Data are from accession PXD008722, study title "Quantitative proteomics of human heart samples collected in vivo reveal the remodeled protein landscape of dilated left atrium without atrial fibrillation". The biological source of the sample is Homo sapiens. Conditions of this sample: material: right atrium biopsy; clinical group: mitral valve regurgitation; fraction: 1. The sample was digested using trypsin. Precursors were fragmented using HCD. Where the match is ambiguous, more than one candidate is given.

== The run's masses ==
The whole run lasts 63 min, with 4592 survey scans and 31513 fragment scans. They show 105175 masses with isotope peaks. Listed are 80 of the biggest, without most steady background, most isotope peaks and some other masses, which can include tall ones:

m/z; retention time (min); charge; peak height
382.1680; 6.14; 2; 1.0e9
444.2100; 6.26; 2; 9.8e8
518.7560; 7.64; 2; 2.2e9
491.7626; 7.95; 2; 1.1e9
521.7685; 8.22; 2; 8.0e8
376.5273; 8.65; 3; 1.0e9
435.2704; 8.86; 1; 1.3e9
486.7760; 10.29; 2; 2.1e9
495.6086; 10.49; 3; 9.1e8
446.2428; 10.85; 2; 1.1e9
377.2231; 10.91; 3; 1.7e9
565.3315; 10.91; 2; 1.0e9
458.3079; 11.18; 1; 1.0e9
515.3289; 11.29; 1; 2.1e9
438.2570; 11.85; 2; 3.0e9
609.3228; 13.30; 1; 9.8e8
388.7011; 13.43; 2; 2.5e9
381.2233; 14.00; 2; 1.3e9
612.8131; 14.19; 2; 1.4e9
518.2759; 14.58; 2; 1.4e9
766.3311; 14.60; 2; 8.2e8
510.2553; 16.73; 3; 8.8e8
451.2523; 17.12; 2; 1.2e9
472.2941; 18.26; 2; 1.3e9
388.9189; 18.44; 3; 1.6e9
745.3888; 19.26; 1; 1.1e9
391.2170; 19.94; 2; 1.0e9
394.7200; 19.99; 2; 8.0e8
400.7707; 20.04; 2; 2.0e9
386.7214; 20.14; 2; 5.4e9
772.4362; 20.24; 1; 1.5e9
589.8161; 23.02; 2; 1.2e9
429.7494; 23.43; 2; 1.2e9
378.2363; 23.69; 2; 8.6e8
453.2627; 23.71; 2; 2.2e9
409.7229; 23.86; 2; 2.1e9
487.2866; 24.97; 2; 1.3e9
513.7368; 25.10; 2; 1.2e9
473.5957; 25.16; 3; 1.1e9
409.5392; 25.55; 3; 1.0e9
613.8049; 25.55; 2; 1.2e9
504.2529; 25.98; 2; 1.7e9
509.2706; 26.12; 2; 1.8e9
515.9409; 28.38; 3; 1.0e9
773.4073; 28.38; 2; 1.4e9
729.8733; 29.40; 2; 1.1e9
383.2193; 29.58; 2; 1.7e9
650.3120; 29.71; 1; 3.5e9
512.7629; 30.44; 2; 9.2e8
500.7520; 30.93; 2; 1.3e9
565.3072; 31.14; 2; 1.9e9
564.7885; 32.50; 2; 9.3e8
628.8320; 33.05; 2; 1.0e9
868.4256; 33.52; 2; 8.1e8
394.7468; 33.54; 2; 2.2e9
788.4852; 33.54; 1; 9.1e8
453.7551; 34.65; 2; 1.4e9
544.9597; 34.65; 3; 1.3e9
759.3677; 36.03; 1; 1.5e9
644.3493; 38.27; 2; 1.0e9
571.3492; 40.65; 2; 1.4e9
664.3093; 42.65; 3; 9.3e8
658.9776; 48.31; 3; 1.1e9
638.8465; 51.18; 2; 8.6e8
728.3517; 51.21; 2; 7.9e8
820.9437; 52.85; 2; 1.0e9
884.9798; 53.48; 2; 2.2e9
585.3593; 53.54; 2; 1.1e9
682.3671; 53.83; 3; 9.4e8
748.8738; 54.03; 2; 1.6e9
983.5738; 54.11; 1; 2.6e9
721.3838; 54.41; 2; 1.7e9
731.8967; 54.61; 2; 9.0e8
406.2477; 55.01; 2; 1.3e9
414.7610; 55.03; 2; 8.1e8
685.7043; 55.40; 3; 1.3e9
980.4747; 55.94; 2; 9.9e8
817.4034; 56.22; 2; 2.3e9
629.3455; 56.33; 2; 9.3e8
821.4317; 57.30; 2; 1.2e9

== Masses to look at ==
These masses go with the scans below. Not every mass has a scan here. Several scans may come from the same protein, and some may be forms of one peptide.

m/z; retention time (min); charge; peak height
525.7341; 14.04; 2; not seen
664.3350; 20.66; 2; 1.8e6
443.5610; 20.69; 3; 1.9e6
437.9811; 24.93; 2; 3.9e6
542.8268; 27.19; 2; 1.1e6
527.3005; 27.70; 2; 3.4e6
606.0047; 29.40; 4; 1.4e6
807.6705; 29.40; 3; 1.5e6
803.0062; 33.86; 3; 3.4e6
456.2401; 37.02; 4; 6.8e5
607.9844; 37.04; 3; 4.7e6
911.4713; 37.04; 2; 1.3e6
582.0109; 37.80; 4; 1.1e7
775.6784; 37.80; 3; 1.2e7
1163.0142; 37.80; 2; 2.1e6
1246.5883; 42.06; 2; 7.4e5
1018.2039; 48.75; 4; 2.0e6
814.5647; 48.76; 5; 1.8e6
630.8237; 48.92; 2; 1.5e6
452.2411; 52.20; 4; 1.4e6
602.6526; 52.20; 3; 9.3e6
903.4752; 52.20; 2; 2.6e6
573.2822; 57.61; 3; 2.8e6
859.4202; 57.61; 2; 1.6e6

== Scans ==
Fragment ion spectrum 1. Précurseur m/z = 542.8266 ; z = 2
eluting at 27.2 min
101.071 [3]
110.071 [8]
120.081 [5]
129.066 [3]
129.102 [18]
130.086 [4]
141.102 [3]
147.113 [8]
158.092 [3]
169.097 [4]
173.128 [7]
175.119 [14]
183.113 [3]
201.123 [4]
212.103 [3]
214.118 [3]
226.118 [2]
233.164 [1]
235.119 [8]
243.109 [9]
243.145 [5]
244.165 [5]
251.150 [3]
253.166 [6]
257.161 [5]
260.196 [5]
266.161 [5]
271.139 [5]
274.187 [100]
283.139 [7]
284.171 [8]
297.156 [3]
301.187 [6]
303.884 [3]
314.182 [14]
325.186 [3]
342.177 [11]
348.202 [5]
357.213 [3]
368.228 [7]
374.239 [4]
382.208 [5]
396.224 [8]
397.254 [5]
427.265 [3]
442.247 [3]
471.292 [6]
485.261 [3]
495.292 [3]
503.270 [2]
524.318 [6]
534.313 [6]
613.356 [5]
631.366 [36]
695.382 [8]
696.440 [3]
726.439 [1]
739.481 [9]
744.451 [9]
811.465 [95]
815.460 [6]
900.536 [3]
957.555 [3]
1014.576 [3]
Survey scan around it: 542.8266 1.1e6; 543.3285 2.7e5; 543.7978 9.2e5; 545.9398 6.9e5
Call: LREIIADVR
Match confidence: 98%
From: Kinase D-interacting substrate of 220 kDa (KIDINS220, Q9ULH0)
Peak annotations: [(175.119, "y1 +R"), (274.187, "y2 +V"), (815.460, "y7"), (696.440, "b6"), (811.465, "b7 +D"), (158.092, "y1-NH3"), (257.161, "y2-NH3"), (253.166, "b2-NH3"), (382.208, "b3-NH3"), (495.292, "b4-NH3"), (534.313, "parent-NH3²⁺")]

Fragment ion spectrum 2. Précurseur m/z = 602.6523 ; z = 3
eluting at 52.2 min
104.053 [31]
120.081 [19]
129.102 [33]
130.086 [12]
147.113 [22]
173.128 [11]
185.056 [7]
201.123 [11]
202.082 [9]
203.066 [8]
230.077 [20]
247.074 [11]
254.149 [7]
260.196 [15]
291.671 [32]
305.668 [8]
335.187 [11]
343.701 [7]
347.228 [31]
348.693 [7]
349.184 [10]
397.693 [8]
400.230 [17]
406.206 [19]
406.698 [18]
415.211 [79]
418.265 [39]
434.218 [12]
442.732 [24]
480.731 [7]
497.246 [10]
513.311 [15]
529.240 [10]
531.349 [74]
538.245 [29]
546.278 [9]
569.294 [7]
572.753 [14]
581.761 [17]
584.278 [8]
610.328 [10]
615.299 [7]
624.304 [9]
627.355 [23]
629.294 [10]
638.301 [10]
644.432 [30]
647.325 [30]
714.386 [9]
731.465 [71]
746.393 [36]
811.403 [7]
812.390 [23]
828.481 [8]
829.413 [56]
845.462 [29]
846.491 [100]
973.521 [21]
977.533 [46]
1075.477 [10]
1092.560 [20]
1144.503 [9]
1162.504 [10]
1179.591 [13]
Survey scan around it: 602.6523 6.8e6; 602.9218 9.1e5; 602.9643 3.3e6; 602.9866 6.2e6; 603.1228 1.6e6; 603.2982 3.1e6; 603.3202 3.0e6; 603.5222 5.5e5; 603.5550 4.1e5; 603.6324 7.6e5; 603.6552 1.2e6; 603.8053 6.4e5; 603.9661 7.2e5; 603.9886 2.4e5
Call: RKDLNSDMDSILASLK
Match confidence: 99%
From: Trifunctional enzyme subunit alpha, mitochondrial (HADHA, P40939)
Peak annotations: [(147.113, "y1 +K"), (260.196, "y2 +L"), (347.228, "y3 +S"), (418.265, "y4 +A"), (531.349, "y5 +L"), (644.432, "y6 +I"), (731.465, "y7 +S"), (846.491, "y8 +D"), (977.533, "y9 +M"), (1092.560, "y10 +D"), (1179.591, "y11 +S"), (647.325, "y12²⁺ +N"), (400.230, "b3 +RKD"), (513.311, "b4 +L"), (627.355, "b5 +N"), (714.386, "b6 +S"), (829.413, "b7 +D"), (415.211, "b7²⁺"), (480.731, "b8²⁺ +M"), (1075.477, "b9 +D"), (538.245, "b9²⁺"), (1162.504, "b10 +S"), (581.761, "b10²⁺"), (638.301, "b11²⁺ +I"), (129.102, "y1-H2O"), (130.086, "y1-NH3"), (201.123, "y4-NH3²⁺"), (828.481, "y8-H2O"), (610.328, "b5-NH3"), (305.668, "b5-NH3²⁺"), (348.693, "b6-H2O²⁺"), (349.184, "b6-NH3²⁺"), (811.403, "b7-H2O"), (812.390, "b7-NH3"), (406.206, "b7-H2O²⁺"), (406.698, "b7-NH3²⁺"), (529.240, "b9-H2O²⁺"), (1144.503, "b10-H2O"), (572.753, "b10-H2O²⁺"), (629.294, "b11-H2O²⁺"), (185.056, "int. SD-H2O"), (202.082, "int. NS"), (203.066, "int. SD"), (247.074, "int. DM"), (104.053, "imm(M)")]
Probable second peptide in the scan: DNFQDTLQVVTAHYR, 3+, precursor 602.96. Ions: b2 230.077, y4 546.278, y6 746.393, y7 845.462, y8 973.521

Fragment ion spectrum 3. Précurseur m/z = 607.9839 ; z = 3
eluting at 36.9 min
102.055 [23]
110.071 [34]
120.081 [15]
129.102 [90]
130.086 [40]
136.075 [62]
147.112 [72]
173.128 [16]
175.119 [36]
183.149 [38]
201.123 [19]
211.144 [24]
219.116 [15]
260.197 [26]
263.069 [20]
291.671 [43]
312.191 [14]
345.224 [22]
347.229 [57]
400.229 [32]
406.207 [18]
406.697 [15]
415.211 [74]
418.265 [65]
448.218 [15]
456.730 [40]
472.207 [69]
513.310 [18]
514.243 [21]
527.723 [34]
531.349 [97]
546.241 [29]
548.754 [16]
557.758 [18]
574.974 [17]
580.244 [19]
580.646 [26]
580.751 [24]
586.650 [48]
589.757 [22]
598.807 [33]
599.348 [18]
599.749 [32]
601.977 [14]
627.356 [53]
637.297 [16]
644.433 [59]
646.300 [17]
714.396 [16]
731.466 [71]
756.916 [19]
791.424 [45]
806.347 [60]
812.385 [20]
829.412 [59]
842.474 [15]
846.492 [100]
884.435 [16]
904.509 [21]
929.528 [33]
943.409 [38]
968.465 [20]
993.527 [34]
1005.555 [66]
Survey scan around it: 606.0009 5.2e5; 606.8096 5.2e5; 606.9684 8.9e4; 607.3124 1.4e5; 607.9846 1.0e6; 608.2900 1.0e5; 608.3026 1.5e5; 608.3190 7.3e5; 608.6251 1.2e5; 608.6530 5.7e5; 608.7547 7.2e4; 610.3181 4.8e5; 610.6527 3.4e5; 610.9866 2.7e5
Compared with scan 2, the neutral mass is about 15.99 Da heavier. The peaks in common include scan 2's y1, y2, y3, y4, y5, y6, y7 and y8. Shifted by that mass, divided by the ion's charge: scan 2's b9²⁺ to 546.241, b10²⁺ to 589.757, b11²⁺ to 646.300, y9 to 993.527.
Call: RKDLNSDM(ox)DSILASLK
Match confidence: 99%
From: Trifunctional enzyme subunit alpha, mitochondrial (HADHA, P40939)
Peak annotations: [(147.112, "y1 +K"), (260.197, "y2 +L"), (347.229, "y3 +S"), (418.265, "y4 +A"), (531.349, "y5 +L"), (644.433, "y6 +I"), (731.466, "y7 +S"), (846.492, "y8 +D"), (993.527, "y9 +M(ox)"), (400.229, "b3 +RKD"), (513.310, "b4 +L"), (627.356, "b5 +N"), (829.412, "b7 +SD"), (415.211, "b7²⁺"), (546.241, "b9²⁺ +M(ox)D"), (589.757, "b10²⁺ +S"), (646.300, "b11²⁺ +I"), (129.102, "y1-H2O"), (130.086, "y1-NH3"), (201.123, "y4-NH3²⁺"), (929.528, "y9-CH4SO"), (812.385, "b7-NH3"), (406.207, "b7-H2O²⁺"), (406.697, "b7-NH3²⁺"), (580.751, "b10-H2O²⁺"), (637.297, "b11-H2O²⁺"), (586.650, "parent-CH4SO³⁺"), (601.977, "parent-H2O³⁺"), (263.069, "int. DM(ox)")]

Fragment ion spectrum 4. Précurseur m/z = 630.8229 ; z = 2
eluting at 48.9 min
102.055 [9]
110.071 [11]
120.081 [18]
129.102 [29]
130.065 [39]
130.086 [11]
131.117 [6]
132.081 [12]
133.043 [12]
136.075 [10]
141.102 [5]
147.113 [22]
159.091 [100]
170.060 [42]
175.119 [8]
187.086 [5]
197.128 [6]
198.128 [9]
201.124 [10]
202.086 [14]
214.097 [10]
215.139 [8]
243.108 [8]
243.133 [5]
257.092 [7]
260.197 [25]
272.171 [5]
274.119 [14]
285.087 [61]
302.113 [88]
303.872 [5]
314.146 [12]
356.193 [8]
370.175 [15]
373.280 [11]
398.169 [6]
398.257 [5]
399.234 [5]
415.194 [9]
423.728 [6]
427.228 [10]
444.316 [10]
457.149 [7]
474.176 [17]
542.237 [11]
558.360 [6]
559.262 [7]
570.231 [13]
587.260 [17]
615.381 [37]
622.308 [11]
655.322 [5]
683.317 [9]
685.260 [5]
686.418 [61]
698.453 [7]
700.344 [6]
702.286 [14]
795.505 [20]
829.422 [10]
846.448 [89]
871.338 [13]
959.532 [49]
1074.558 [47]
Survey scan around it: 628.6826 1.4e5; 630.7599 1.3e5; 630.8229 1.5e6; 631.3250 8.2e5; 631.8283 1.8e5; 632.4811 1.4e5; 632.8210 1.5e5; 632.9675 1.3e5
Call: WDIC(cam)AGNAILK
Match confidence: 99%
From: Golgi-resident adenosine 3',5'-bisphosphate 3'-phosphatase (BPNT2, Q9NX62)
Peak annotations: [(147.113, "y1 +K"), (260.197, "y2 +L"), (373.280, "y3 +I"), (444.316, "y4 +A"), (558.360, "y5 +N"), (615.381, "y6 +G"), (686.418, "y7 +A"), (846.448, "y8 +C(cam)"), (423.728, "y8²⁺"), (959.532, "y9 +I"), (1074.558, "y10 +D"), (302.113, "b2 +WD"), (415.194, "b3 +I"), (129.102, "y1-H2O"), (130.086, "y1-NH3"), (829.422, "y8-NH3"), (871.338, "b8-NH3"), (274.119, "a2"), (622.308, "parent-NH3²⁺"), (243.108, "int. AGN"), (314.146, "int. AGNA"), (356.193, "int. GNAI"), (133.043, "imm(C(cam))"), (159.091, "imm(W)")]

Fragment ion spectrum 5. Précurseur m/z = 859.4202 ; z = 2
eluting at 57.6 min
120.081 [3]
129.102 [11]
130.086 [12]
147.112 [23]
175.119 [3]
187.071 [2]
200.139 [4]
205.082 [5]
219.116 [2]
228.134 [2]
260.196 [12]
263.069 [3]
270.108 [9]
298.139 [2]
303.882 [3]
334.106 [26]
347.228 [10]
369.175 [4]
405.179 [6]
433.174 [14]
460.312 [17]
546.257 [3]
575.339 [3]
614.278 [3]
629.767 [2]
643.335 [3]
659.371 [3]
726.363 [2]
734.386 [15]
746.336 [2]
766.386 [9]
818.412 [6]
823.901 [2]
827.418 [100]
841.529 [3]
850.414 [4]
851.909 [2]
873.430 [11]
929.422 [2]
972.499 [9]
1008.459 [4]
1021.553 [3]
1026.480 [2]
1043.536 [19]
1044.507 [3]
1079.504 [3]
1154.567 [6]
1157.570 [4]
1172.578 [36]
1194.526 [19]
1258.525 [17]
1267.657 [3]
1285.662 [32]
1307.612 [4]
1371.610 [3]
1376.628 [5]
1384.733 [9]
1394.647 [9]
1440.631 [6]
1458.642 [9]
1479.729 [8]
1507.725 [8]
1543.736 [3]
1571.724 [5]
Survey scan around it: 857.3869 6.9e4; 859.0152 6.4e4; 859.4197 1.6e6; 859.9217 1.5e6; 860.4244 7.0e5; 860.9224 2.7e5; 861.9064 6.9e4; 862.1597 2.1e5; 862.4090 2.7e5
Call: ADM(ox)VIEAVFEDLSLK + a sodium ion in place of a proton (+21.982 Da) (site open)
Match confidence: 90%
From: Trifunctional enzyme subunit alpha, mitochondrial (HADHA, P40939)
Peak annotations: [(147.112, "y1 +K"), (260.196, "y2 +L"), (347.228, "y3 +S"), (460.312, "y4 +L"), (575.339, "y5 +D"), (726.363, "y6 +E(na)"), (873.430, "y7 +F"), (972.499, "y8 +V"), (1043.536, "y9 +A"), (1172.578, "y10 +E"), (1285.662, "y11 +I"), (643.335, "y11²⁺"), (1384.733, "y12 +V"), (766.386, "y13²⁺ +M(ox)"), (823.901, "y14²⁺ +D"), (187.071, "b2 +AD"), (334.106, "b3 +M(ox)"), (433.174, "b4 +V"), (546.257, "b5 +I"), (746.336, "b7 +EA"), (1258.525, "b11"), (1371.610, "b12 +L"), (1458.642, "b13 +S"), (1571.724, "b14 +L"), (129.102, "y1-H2O"), (130.086, "y1-NH3"), (1154.567, "y10-H2O"), (1267.657, "y11-H2O"), (734.386, "y13-CH4SO²⁺"), (270.108, "b3-CH4SO"), (369.175, "b4-CH4SO"), (1079.504, "b10-CH4SO"), (1194.526, "b11-CH4SO"), (1307.612, "b12-CH4SO"), (1394.647, "b13-CH4SO"), (1440.631, "b13-H2O"), (1507.725, "b14-CH4SO"), (405.179, "a4"), (1543.736, "a14"), (827.418, "parent-CH4SO²⁺"), (850.414, "parent-H2O²⁺"), (263.069, "int. DM(ox)"), (120.081, "imm(F)")]

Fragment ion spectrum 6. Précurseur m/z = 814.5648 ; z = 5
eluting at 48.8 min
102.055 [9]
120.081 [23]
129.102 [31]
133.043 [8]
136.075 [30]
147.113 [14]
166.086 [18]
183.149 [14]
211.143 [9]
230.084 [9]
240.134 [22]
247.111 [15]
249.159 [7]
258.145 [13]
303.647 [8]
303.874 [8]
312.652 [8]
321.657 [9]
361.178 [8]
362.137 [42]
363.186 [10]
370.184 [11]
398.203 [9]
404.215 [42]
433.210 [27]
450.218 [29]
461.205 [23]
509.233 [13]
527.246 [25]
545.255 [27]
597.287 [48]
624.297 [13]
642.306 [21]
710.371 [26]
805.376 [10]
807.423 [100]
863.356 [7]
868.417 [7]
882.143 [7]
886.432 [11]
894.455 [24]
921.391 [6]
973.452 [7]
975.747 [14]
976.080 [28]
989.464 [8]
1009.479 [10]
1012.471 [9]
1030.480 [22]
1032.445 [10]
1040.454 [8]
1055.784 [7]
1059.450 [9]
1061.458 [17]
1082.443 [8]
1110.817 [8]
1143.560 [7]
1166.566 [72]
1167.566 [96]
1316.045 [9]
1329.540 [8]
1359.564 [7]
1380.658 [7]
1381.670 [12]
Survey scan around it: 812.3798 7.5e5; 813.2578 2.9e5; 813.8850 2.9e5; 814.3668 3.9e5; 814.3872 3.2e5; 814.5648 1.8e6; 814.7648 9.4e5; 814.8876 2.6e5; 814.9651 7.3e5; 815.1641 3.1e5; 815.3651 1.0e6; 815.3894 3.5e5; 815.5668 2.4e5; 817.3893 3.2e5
Call: EKGTEPPFSGIYLNNKEAGM(ox)YHC(cam)VC(cam)C(cam)DSPLFSSEK isolated at M+1
Match confidence: 95%
From: Methionine-R-sulfoxide reductase B2, mitochondrial (MSRB2, Q9Y3D2)
Peak annotations: [(147.113, "y1 +K"), (363.186, "y3 +SE"), (450.218, "y4 +S"), (597.287, "y5 +F"), (710.371, "y6 +L"), (807.423, "y7 +P"), (404.215, "y7²⁺"), (894.455, "y8 +S"), (1009.479, "y9 +D"), (1329.540, "y11 +C(cam)C(cam)"), (863.356, "y14²⁺ +HC(cam)V"), (921.391, "y23³⁺"), (975.747, "y24³⁺ +Y"), (1032.445, "y26³⁺ +GI"), (1061.458, "y27³⁺ +S"), (258.145, "b2 +EK"), (545.255, "b5 +GTE"), (642.306, "b6 +P"), (321.657, "b6²⁺"), (370.184, "b7²⁺ +P"), (886.432, "b8 +F"), (973.452, "b9 +S"), (1030.480, "b10 +G"), (1143.560, "b11 +I"), (129.102, "y1-H2O"), (1316.045, "y22-H2O²⁺"), (240.134, "b2-H2O"), (398.203, "b4-H2O"), (527.246, "b5-H2O"), (624.297, "b6-H2O"), (312.652, "b6-H2O²⁺"), (361.178, "b7-H2O²⁺"), (868.417, "b8-H2O"), (1012.471, "b10-H2O"), (102.055, "a1"), (183.149, "int. PL-CO"), (211.143, "int. PL"), (120.081, "imm(F)"), (133.043, "imm(C(cam))"), (136.075, "imm(Y)"), (976.080, "y24³⁺ M+1")]

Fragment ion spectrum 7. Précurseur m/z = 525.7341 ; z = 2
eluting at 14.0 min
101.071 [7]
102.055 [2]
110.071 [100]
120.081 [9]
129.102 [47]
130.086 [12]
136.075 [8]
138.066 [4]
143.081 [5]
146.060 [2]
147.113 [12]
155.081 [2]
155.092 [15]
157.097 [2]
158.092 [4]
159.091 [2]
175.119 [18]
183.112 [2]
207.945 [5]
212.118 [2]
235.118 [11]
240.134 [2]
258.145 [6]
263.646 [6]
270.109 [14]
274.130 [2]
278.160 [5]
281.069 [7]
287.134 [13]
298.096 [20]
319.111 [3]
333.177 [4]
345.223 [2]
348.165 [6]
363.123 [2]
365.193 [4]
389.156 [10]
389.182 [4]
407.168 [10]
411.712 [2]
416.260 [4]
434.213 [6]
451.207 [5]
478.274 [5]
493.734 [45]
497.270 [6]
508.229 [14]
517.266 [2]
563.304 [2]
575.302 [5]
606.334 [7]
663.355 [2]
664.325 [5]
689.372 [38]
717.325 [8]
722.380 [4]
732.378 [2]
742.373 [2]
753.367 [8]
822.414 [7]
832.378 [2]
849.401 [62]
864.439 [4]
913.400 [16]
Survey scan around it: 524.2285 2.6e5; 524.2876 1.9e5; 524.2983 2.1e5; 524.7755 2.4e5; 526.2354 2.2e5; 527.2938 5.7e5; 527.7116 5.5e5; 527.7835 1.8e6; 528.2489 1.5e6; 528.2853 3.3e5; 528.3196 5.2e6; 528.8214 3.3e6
Call: HC(cam)M(ox)QLW(kyn)R
Match confidence: 90%
From: UDP-N-acetylglucosamine--peptide N-acetylglucosaminyltransferase 110 kDa subunit (OGT, O15294)
Peak annotations: [(175.119, "y1 +R"), (365.193, "y2 +W(kyn)"), (478.274, "y3 +L"), (606.334, "y4 +Q"), (753.367, "y5 +M(ox)"), (913.400, "y6 +C(cam)"), (298.096, "b2 +HC(cam)"), (158.092, "y1-NH3"), (348.165, "y2-NH3"), (689.372, "y5-CH4SO"), (849.401, "y6-CH4SO"), (493.734, "parent-CH4SO²⁺"), (389.182, "int. M(ox)QL"), (101.071, "imm(Q)"), (110.071, "imm(H)"), (159.091, "imm(W)")]

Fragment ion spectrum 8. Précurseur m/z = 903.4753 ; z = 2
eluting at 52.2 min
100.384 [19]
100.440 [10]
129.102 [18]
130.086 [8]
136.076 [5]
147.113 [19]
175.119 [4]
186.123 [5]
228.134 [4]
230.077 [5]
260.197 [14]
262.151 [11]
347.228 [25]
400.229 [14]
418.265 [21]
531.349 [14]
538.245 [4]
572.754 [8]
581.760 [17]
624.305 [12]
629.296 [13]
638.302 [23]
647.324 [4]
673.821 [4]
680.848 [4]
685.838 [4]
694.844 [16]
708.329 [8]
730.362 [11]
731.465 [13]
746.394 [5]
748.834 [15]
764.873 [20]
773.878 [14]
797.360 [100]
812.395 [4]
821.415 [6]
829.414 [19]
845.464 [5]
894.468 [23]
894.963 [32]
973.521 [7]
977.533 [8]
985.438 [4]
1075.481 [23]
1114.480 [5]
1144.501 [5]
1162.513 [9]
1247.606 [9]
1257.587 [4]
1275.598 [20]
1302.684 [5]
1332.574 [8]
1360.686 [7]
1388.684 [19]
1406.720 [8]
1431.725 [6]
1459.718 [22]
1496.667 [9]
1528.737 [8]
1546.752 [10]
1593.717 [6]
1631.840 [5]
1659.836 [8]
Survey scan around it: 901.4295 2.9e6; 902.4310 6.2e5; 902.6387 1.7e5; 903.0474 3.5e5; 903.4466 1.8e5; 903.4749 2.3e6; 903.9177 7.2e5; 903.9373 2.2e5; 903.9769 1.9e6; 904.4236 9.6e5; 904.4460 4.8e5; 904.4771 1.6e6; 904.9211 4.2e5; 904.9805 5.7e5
Same neutral mass as scan 2, at another charge and at about the same time. Shared peaks include that scan's y1, y2, y3, y4, y5, y7, y9 and y12²⁺.
Call: RKDLNSDMDSILASLK
Match confidence: 99%
From: Trifunctional enzyme subunit alpha, mitochondrial (HADHA, P40939)
Peak annotations: [(147.113, "y1 +K"), (260.197, "y2 +L"), (347.228, "y3 +S"), (418.265, "y4 +A"), (531.349, "y5 +L"), (731.465, "y7 +SI"), (977.533, "y9 +MD"), (647.324, "y12²⁺ +NSD"), (1406.720, "y13 +L"), (400.229, "b3 +RKD"), (829.414, "b7"), (1075.481, "b9 +MD"), (538.245, "b9²⁺"), (1162.513, "b10 +S"), (581.760, "b10²⁺"), (1275.598, "b11 +I"), (638.302, "b11²⁺"), (1388.684, "b12 +L"), (694.844, "b12²⁺"), (1459.718, "b13 +A"), (730.362, "b13²⁺"), (1546.752, "b14 +S"), (773.878, "b14²⁺"), (1659.836, "b15 +L"), (129.102, "y1-H2O"), (130.086, "y1-NH3"), (1631.840, "y15-H2O"), (812.395, "b7-NH3"), (1144.501, "b10-H2O"), (572.754, "b10-H2O²⁺"), (1257.587, "b11-H2O"), (629.296, "b11-H2O²⁺"), (685.838, "b12-H2O²⁺"), (1528.737, "b14-H2O"), (764.873, "b14-H2O²⁺"), (821.415, "b15-H2O²⁺"), (1247.606, "a11"), (1360.686, "a12"), (1431.725, "a13"), (894.468, "parent-H2O²⁺"), (894.963, "parent-NH3²⁺"), (228.134, "int. LN")]
Probable second peptide in the scan: DNFQDTLQVVTAHYR, 2+, precursor 903.94. Ions: y1 175.119, b2 230.077, y6 746.394, y7 845.464, y8 973.521, y11 1302.684

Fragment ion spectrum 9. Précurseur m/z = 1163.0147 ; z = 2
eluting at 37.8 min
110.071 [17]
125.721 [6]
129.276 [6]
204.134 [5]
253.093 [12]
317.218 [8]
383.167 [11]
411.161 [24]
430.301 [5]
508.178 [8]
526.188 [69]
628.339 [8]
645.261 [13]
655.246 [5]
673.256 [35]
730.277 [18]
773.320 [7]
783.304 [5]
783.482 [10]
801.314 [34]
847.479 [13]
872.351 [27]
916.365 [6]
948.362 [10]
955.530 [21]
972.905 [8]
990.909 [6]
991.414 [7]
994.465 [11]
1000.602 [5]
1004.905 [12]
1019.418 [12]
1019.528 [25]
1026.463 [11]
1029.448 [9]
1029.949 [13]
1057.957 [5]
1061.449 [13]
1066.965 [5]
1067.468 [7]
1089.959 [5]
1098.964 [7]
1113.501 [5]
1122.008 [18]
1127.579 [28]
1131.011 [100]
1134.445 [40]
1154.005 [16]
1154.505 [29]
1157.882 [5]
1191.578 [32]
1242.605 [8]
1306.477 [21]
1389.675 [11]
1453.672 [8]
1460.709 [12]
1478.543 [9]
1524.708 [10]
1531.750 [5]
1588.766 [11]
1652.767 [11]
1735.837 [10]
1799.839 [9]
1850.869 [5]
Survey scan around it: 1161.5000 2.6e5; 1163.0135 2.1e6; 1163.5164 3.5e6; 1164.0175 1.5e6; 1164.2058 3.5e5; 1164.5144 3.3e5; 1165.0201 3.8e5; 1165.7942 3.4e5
Call: SGEHDFGAAFDGDGDRNM(ox)ILGK
Match confidence: 99%
From: Phosphoglucomutase-1 (PGM1, P36871)
Peak annotations: [(204.134, "y2 +GK"), (317.218, "y3 +L"), (430.301, "y4 +I"), (847.479, "y7 +RNM(ox)"), (1019.528, "y9 +GD"), (1191.578, "y11 +GD"), (1453.672, "y13 +FD"), (1524.708, "y14 +A"), (1652.767, "y16 +GA"), (1799.839, "y17 +F"), (1026.463, "y19²⁺ +HD"), (411.161, "b4"), (526.188, "b5 +D"), (673.256, "b6 +F"), (730.277, "b7 +G"), (801.314, "b8 +A"), (872.351, "b9 +A"), (1019.418, "b10 +F"), (1134.445, "b11 +D"), (1478.543, "b15"), (948.362, "b18²⁺ +RNM(ox)"), (1004.905, "b19²⁺ +I"), (1061.449, "b20²⁺ +L"), (1089.959, "b21²⁺ +G"), (783.482, "y7-CH4SO"), (955.530, "y9-CH4SO"), (1127.579, "y11-CH4SO"), (1242.605, "y12-CH4SO"), (1389.675, "y13-CH4SO"), (1460.709, "y14-CH4SO"), (1531.750, "y15-CH4SO"), (1588.766, "y16-CH4SO"), (1735.837, "y17-CH4SO"), (1850.869, "y18-CH4SO"), (994.465, "y19-CH4SO²⁺"), (508.178, "b5-H2O"), (655.246, "b6-H2O"), (783.304, "b8-H2O"), (383.167, "a4"), (645.261, "a6"), (773.320, "a8"), (1131.011, "parent-CH4SO²⁺"), (1154.005, "parent-H2O²⁺"), (1154.505, "parent-NH3²⁺"), (253.093, "int. HD"), (110.071, "imm(H)")]

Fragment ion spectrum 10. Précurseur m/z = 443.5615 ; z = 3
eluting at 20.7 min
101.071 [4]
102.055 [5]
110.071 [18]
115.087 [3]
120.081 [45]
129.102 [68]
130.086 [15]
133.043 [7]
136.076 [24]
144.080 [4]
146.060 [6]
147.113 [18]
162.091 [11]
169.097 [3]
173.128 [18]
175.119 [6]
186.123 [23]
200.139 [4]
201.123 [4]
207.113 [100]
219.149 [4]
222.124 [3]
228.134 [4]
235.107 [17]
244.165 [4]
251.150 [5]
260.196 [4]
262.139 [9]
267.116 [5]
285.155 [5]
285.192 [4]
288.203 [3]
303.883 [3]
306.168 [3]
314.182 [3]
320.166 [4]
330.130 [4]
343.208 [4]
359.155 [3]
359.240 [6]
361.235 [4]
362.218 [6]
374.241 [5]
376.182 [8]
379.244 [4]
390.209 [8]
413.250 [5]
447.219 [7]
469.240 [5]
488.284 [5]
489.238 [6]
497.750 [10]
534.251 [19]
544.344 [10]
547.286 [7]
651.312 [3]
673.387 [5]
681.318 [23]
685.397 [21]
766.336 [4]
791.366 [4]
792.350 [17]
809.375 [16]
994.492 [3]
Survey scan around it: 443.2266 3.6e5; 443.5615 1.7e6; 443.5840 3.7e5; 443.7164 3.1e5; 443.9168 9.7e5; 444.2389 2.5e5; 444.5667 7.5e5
Call: SFVGKQFSANDK isolated at M+1
Match confidence: 99%
From: Phosphoglucomutase-1 (PGM1, P36871)
Peak annotations: [(147.113, "y1 +K"), (262.139, "y2 +D"), (376.182, "y3 +N"), (447.219, "y4 +A"), (534.251, "y5 +S"), (681.318, "y6 +F"), (809.375, "y7 +Q"), (469.240, "y8²⁺ +K"), (994.492, "y9 +G"), (497.750, "y9²⁺"), (547.286, "y10²⁺ +V"), (235.107, "b2 +SF"), (129.102, "y1-H2O"), (130.086, "y1-NH3"), (359.155, "y3-NH3"), (791.366, "y7-H2O"), (792.350, "y7-NH3"), (489.238, "y9-NH3²⁺"), (207.113, "a2"), (186.123, "int. GK"), (285.192, "int. VGK"), (314.182, "int. GKQ"), (413.250, "int. VGKQ"), (101.071, "imm(Q)"), (120.081, "imm(F)")]

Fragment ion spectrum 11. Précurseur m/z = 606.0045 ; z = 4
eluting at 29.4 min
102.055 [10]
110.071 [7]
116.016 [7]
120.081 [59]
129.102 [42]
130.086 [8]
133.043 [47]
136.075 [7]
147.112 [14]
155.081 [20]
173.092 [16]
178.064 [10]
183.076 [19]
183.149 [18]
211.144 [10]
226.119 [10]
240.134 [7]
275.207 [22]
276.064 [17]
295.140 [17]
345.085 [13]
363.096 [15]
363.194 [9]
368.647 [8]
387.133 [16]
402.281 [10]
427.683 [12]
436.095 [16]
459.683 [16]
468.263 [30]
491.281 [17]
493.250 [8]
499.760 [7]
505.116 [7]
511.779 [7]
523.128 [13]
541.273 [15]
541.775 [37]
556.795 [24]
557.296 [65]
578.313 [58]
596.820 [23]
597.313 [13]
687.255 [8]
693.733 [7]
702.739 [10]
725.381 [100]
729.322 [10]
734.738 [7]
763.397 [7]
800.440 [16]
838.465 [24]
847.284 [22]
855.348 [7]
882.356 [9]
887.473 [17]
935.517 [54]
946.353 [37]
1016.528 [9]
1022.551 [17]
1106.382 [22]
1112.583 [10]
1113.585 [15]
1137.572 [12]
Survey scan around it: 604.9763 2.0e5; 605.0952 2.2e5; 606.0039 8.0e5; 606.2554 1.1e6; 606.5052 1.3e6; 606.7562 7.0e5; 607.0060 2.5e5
Call: EAGM(ox)YHC(cam)VC(cam)C(cam)DSPLFSSEKK
Match confidence: 99%
From: Methionine-R-sulfoxide reductase B2, mitochondrial (MSRB2, Q9Y3D2)
Peak annotations: [(147.112, "y1 +K"), (275.207, "y2 +K"), (491.281, "y4 +SE"), (578.313, "y5 +S"), (725.381, "y6 +F"), (363.194, "y6²⁺"), (838.465, "y7 +L"), (935.517, "y8 +P"), (468.263, "y8²⁺"), (1022.551, "y9 +S"), (511.779, "y9²⁺"), (1137.572, "y10 +D"), (729.322, "y12²⁺ +C(cam)C(cam)"), (129.102, "y1-H2O"), (130.086, "y1-NH3"), (183.076, "b2-H2O"), (387.133, "b4-H2O"), (687.255, "b6-H2O"), (847.284, "b7-H2O"), (946.353, "b8-H2O"), (1106.382, "b9-H2O"), (734.738, "b12-H2O²⁺"), (102.055, "a1"), (173.092, "a2"), (183.149, "int. PL-CO"), (211.144, "int. PL"), (276.064, "int. C(cam)D"), (345.085, "int. C(cam)DS-H2O"), (363.096, "int. C(cam)DS"), (436.095, "int. C(cam)C(cam)D"), (523.128, "int. C(cam)C(cam)DS"), (110.071, "imm(H)"), (120.081, "imm(F)"), (133.043, "imm(C(cam))"), (136.075, "imm(Y)")]

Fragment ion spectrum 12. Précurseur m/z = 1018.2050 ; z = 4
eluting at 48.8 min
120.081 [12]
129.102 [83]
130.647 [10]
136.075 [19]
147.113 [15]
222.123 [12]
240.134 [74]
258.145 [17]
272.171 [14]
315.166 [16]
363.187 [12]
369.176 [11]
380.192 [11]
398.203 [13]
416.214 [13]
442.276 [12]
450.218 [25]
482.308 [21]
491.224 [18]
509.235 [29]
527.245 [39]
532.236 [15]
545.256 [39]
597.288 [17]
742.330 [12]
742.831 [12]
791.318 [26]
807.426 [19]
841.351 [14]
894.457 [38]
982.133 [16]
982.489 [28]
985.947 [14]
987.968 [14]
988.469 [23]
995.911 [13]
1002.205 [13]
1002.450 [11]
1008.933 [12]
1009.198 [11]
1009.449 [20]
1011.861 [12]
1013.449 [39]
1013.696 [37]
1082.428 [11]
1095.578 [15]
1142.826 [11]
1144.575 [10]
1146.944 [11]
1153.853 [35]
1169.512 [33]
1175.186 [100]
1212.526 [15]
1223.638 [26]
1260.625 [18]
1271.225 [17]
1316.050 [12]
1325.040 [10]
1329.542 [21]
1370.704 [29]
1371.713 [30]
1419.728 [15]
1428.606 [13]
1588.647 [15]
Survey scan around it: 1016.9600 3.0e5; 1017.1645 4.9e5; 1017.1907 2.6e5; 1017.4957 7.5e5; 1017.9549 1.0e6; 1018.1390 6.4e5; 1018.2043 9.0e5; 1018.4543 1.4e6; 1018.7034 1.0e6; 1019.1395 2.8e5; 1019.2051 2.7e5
Call: EKGTEPPFSGIYLNNKEAGM(ox)YHC(cam)VC(cam)C(cam)DSPLFSSEK isolated at M+2
Match confidence: 95%
From: Methionine-R-sulfoxide reductase B2, mitochondrial (MSRB2, Q9Y3D2)
Peak annotations: [(147.113, "y1 +K"), (363.187, "y3 +SE"), (450.218, "y4 +S"), (597.288, "y5 +F"), (807.426, "y7 +PL"), (894.457, "y8 +S"), (1169.512, "y10 +C(cam)D"), (1329.542, "y11 +C(cam)"), (1428.606, "y12 +V"), (1588.647, "y13 +C(cam)"), (1082.428, "y18²⁺"), (1146.944, "y19²⁺ +E"), (1325.040, "y22²⁺ +NNK"), (1013.449, "y25³⁺ +IYL"), (1142.826, "y29³⁺"), (1175.186, "y30³⁺ +P"), (258.145, "b2 +EK"), (315.166, "b3 +G"), (416.214, "b4 +T"), (545.256, "b5 +E"), (1419.728, "b13"), (129.102, "y1-H2O"), (1316.050, "y22-H2O²⁺"), (240.134, "b2-H2O"), (398.203, "b4-H2O"), (527.245, "b5-H2O"), (120.081, "imm(F)"), (136.075, "imm(Y)")]

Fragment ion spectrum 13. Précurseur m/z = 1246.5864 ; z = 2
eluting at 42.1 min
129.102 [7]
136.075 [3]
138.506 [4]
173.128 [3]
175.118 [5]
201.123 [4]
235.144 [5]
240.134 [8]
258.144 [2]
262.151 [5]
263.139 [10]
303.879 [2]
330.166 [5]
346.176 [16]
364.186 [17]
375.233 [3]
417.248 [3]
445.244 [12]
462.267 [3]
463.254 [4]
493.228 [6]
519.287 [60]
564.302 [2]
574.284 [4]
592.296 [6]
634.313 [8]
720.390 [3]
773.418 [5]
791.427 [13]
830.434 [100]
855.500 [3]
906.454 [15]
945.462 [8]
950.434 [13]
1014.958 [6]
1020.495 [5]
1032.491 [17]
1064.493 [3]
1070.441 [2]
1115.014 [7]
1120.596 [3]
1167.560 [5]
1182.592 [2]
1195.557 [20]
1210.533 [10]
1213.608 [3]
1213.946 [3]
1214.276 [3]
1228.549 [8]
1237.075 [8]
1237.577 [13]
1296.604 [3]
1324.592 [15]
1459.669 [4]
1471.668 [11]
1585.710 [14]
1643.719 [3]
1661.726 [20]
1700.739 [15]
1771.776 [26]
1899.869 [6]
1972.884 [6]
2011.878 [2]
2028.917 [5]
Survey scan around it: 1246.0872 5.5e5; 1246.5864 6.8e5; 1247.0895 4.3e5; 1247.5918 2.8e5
Call: VYTVEKADNFEYSDPVDGSISR isolated at M+1
Match confidence: 99%
From: Phosphoglucomutase-1 (PGM1, P36871)
Peak annotations: [(175.118, "y1 +R"), (262.151, "y2 +S"), (375.233, "y3 +I"), (462.267, "y4 +S"), (519.287, "y5 +G"), (634.313, "y6 +D"), (830.434, "y8 +PV"), (945.462, "y9 +D"), (1032.491, "y10 +S"), (1195.557, "y11 +Y"), (1324.592, "y12 +E"), (1471.668, "y13 +F"), (1585.710, "y14 +N"), (1700.739, "y15 +D"), (1771.776, "y16 +A"), (1899.869, "y17 +K"), (950.434, "y17²⁺"), (2028.917, "y18 +E"), (1014.958, "y18²⁺"), (1064.493, "y19²⁺ +V"), (1115.014, "y20²⁺ +T"), (263.139, "b2 +VY"), (364.186, "b3 +T"), (463.254, "b4 +V"), (592.296, "b5 +E"), (720.390, "b6 +K"), (791.427, "b7 +A"), (906.454, "b8 +D"), (1020.495, "b9 +N"), (1167.560, "b10 +F"), (1296.604, "b11 +E"), (1459.669, "b12 +Y"), (1661.726, "b14 +SD"), (1972.884, "b17 +PVD"), (346.176, "b3-H2O"), (445.244, "b4-H2O"), (574.284, "b5-H2O"), (773.418, "b7-H2O"), (1643.719, "b14-H2O"), (2011.878, "b18-H2O"), (235.144, "a2"), (564.302, "a5"), (1237.075, "parent-H2O²⁺"), (1237.577, "parent-NH3²⁺"), (173.128, "int. TV-CO"), (201.123, "int. TV"), (240.134, "int. EK-H2O"), (258.144, "int. EK"), (330.166, "int. TVE"), (493.228, "int. YTVE"), (136.075, "imm(Y)")]

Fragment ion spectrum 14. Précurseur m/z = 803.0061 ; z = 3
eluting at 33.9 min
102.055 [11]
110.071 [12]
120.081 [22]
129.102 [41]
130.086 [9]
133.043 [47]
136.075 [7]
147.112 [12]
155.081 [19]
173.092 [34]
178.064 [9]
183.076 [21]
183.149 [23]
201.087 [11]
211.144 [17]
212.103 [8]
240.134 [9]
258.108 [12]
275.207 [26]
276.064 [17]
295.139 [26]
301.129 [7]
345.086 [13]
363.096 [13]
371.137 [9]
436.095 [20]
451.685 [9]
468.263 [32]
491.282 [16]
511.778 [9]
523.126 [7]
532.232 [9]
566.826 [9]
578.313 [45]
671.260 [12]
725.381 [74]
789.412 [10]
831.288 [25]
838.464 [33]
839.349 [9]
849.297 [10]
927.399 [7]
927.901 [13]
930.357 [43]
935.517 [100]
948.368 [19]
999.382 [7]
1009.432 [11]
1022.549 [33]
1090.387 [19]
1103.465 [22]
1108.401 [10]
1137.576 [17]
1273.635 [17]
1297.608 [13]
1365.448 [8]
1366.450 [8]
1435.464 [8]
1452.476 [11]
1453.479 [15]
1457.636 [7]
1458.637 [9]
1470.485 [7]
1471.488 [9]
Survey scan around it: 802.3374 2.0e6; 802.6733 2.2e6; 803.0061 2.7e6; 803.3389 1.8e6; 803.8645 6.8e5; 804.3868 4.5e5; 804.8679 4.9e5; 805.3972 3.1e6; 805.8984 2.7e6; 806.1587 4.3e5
Call: EAGMYHC(cam)VC(cam)C(cam)DSPLFSSEKK isolated at M+2
Match confidence: 99%
From: Methionine-R-sulfoxide reductase B2, mitochondrial (MSRB2, Q9Y3D2)
Peak annotations: [(147.112, "y1 +K"), (275.207, "y2 +K"), (491.282, "y4 +SE"), (578.313, "y5 +S"), (725.381, "y6 +F"), (838.464, "y7 +L"), (935.517, "y8 +P"), (468.263, "y8²⁺"), (1022.549, "y9 +S"), (511.778, "y9²⁺"), (1137.576, "y10 +D"), (1297.608, "y11 +C(cam)"), (1457.636, "y12 +C(cam)"), (927.399, "y15²⁺ +HC(cam)V"), (201.087, "b2 +EA"), (258.108, "b3 +G"), (849.297, "b7"), (948.368, "b8 +V"), (1108.401, "b9 +C(cam)"), (1470.485, "b12 +C(cam)DS"), (129.102, "y1-H2O"), (130.086, "y1-NH3"), (183.076, "b2-H2O"), (371.137, "b4-H2O"), (671.260, "b6-H2O"), (831.288, "b7-H2O"), (930.357, "b8-H2O"), (1090.387, "b9-H2O"), (1365.448, "b11-H2O"), (1452.476, "b12-H2O"), (102.055, "a1"), (173.092, "a2"), (183.149, "int. PL-CO"), (211.144, "int. PL"), (276.064, "int. C(cam)D"), (301.129, "int. YH"), (345.086, "int. C(cam)DS-H2O"), (363.096, "int. C(cam)DS"), (436.095, "int. C(cam)C(cam)D"), (523.126, "int. C(cam)C(cam)DS"), (110.071, "imm(H)"), (120.081, "imm(F)"), (133.043, "imm(C(cam))"), (136.075, "imm(Y)"), (927.901, "y15²⁺ M+1"), (1366.450, "b11-H2O M+1"), (1453.479, "b12-H2O M+1"), (1458.637, "y12 M+1"), (1471.488, "b12 M+1")]

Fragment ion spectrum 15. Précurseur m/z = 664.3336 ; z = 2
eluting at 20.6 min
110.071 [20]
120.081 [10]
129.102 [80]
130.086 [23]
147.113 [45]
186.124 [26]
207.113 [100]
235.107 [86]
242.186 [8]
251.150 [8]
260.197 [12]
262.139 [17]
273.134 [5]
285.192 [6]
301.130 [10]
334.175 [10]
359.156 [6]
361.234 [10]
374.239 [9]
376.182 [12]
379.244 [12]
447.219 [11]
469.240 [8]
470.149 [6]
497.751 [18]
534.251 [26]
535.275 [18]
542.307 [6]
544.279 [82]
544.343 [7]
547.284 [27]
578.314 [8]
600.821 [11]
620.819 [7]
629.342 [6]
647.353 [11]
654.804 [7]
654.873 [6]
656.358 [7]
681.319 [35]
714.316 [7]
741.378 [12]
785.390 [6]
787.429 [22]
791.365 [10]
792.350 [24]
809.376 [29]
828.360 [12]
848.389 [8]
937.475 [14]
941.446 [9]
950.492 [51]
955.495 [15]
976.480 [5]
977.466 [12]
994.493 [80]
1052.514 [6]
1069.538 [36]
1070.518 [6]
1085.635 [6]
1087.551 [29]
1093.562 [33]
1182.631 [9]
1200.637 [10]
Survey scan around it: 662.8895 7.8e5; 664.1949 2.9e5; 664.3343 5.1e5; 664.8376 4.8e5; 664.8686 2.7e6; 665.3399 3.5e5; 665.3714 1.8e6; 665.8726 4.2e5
Call: SFVGKQFSANDK
Match confidence: 99%
From: Phosphoglucomutase-1 (PGM1, P36871)
Peak annotations: [(147.113, "y1 +K"), (262.139, "y2 +D"), (376.182, "y3 +N"), (447.219, "y4 +A"), (534.251, "y5 +S"), (681.319, "y6 +F"), (809.376, "y7 +Q"), (937.475, "y8 +K"), (469.240, "y8²⁺"), (994.493, "y9 +G"), (497.751, "y9²⁺"), (1093.562, "y10 +V"), (547.284, "y10²⁺"), (620.819, "y11²⁺ +F"), (235.107, "b2 +SF"), (334.175, "b3 +V"), (647.353, "b6 +GKQ"), (129.102, "y1-H2O"), (130.086, "y1-NH3"), (359.156, "y3-NH3"), (791.365, "y7-H2O"), (792.350, "y7-NH3"), (976.480, "y9-H2O"), (977.466, "y9-NH3"), (629.342, "b6-H2O"), (207.113, "a2"), (186.124, "int. GK"), (285.192, "int. VGK"), (120.081, "imm(F)")]
Probable second peptide in the scan: KLHYNEGLNIK, 2+, precursor 664.87. Ions: b2 242.186, y2 260.197, y3 374.239, b3 379.244, b4 542.307, y5 544.343, b6 785.390, y7 787.429, y8 950.492, b8 955.495, b9 1069.538, y9 1087.551, b10 1182.631, y10 1200.637

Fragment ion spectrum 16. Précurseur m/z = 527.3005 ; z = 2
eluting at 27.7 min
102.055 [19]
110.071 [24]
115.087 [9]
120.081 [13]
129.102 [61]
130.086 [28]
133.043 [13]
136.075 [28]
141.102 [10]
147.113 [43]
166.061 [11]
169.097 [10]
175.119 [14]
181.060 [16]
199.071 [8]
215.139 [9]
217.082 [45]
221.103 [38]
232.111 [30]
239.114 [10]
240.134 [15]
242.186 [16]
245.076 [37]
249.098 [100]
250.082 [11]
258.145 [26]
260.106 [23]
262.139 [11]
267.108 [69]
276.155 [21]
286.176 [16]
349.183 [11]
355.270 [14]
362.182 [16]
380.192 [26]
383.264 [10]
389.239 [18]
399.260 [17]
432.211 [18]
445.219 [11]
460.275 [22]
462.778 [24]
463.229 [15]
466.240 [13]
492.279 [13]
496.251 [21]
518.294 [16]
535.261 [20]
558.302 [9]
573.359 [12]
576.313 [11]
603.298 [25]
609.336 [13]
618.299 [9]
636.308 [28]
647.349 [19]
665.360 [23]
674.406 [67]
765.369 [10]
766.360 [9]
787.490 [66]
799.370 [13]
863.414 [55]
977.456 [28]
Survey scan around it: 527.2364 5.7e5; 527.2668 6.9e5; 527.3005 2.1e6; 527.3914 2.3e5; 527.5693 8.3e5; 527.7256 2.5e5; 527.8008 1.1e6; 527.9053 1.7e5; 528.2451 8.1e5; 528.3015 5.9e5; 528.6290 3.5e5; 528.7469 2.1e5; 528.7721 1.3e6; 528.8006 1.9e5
Call: Q(deam)HITLALEK
Match confidence: 99%
From: MICOS complex subunit MIC60 (IMMT, Q16891)
Peak annotations: [(147.113, "y1 +K"), (276.155, "y2 +E"), (389.239, "y3 +L"), (460.275, "y4 +A"), (573.359, "y5 +L"), (674.406, "y6 +T"), (787.490, "y7 +I"), (462.778, "y8²⁺ +H"), (267.108, "b2 +Q(deam)H"), (380.192, "b3 +I"), (665.360, "b6 +TLA"), (129.102, "y1-H2O"), (130.086, "y1-NH3"), (258.145, "y2-H2O"), (249.098, "b2-H2O"), (250.082, "b2-NH3"), (362.182, "b3-H2O"), (463.229, "b4-H2O"), (576.313, "b5-H2O"), (647.349, "b6-H2O"), (102.055, "a1"), (239.114, "a2"), (518.294, "parent-H2O²⁺"), (215.139, "int. IT"), (286.176, "int. TLA"), (399.260, "int. ITLA"), (110.071, "imm(H)")]

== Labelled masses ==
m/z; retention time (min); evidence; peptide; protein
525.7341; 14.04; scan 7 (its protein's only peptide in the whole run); HC(cam)M(ox)QLW(kyn)R; OGT (rests on one peptide)
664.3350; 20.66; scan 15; SFVGKQFSANDK; PGM1
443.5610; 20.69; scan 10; SFVGKQFSANDK isolated at M+1; PGM1
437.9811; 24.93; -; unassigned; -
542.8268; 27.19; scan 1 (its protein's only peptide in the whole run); LREIIADVR; KIDINS220 (rests on one peptide)
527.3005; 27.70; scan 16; Q(deam)HITLALEK; IMMT
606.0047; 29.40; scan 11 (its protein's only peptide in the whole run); EAGM(ox)YHC(cam)VC(cam)C(cam)DSPLFSSEKK; MSRB2 (rests on one peptide)
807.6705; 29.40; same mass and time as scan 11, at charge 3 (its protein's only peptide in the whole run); EAGM(ox)YHC(cam)VC(cam)C(cam)DSPLFSSEKK; MSRB2 (rests on one peptide)
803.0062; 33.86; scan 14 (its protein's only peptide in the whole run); EAGMYHC(cam)VC(cam)C(cam)DSPLFSSEKK isolated at M+2; MSRB2 (rests on one peptide)
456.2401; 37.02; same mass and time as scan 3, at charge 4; RKDLNSDM(ox)DSILASLK; HADHA
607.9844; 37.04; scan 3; RKDLNSDM(ox)DSILASLK; HADHA
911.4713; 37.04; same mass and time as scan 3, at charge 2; RKDLNSDM(ox)DSILASLK; HADHA
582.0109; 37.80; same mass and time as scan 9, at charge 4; SGEHDFGAAFDGDGDRNM(ox)ILGK; PGM1
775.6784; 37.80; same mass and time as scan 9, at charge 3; SGEHDFGAAFDGDGDRNM(ox)ILGK; PGM1
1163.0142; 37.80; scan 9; SGEHDFGAAFDGDGDRNM(ox)ILGK; PGM1
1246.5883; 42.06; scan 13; VYTVEKADNFEYSDPVDGSISR isolated at M+1; PGM1
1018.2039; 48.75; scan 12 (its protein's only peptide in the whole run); EKGTEPPFSGIYLNNKEAGM(ox)YHC(cam)VC(cam)C(cam)DSPLFSSEK isolated at M+2; MSRB2 (rests on one peptide)
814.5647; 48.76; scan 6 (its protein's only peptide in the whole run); EKGTEPPFSGIYLNNKEAGM(ox)YHC(cam)VC(cam)C(cam)DSPLFSSEK isolated at M+1; MSRB2 (rests on one peptide)
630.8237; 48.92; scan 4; WDIC(cam)AGNAILK; BPNT2
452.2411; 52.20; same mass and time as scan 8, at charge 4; RKDLNSDMDSILASLK; HADHA
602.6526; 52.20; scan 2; RKDLNSDMDSILASLK; HADHA
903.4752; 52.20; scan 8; RKDLNSDMDSILASLK; HADHA
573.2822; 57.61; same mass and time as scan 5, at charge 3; ADM(ox)VIEAVFEDLSLK plus a sodium ion in place of a proton (+21.982 Da), site not determined; HADHA
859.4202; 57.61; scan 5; ADM(ox)VIEAVFEDLSLK + a sodium ion in place of a proton (+21.982 Da) (site open); HADHA

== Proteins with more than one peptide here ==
- Scans 2, 3, 5 and 8: 2 peptides of Trifunctional enzyme subunit alpha, mitochondrial (HADHA, P40939). These scans cover residues 441-455 and 645-660 of its 763 residues.
- Scans 6, 11, 12 and 14: 2 peptides of Methionine-R-sulfoxide reductase B2, mitochondrial (MSRB2, Q9Y3D2). These scans cover residues 68-103 of its 182 residues.
- Scans 9, 10, 13 and 15: 3 peptides of Phosphoglucomutase-1 (PGM1, P36871). These scans cover residues 278-299 and 453-486 of its 562 residues.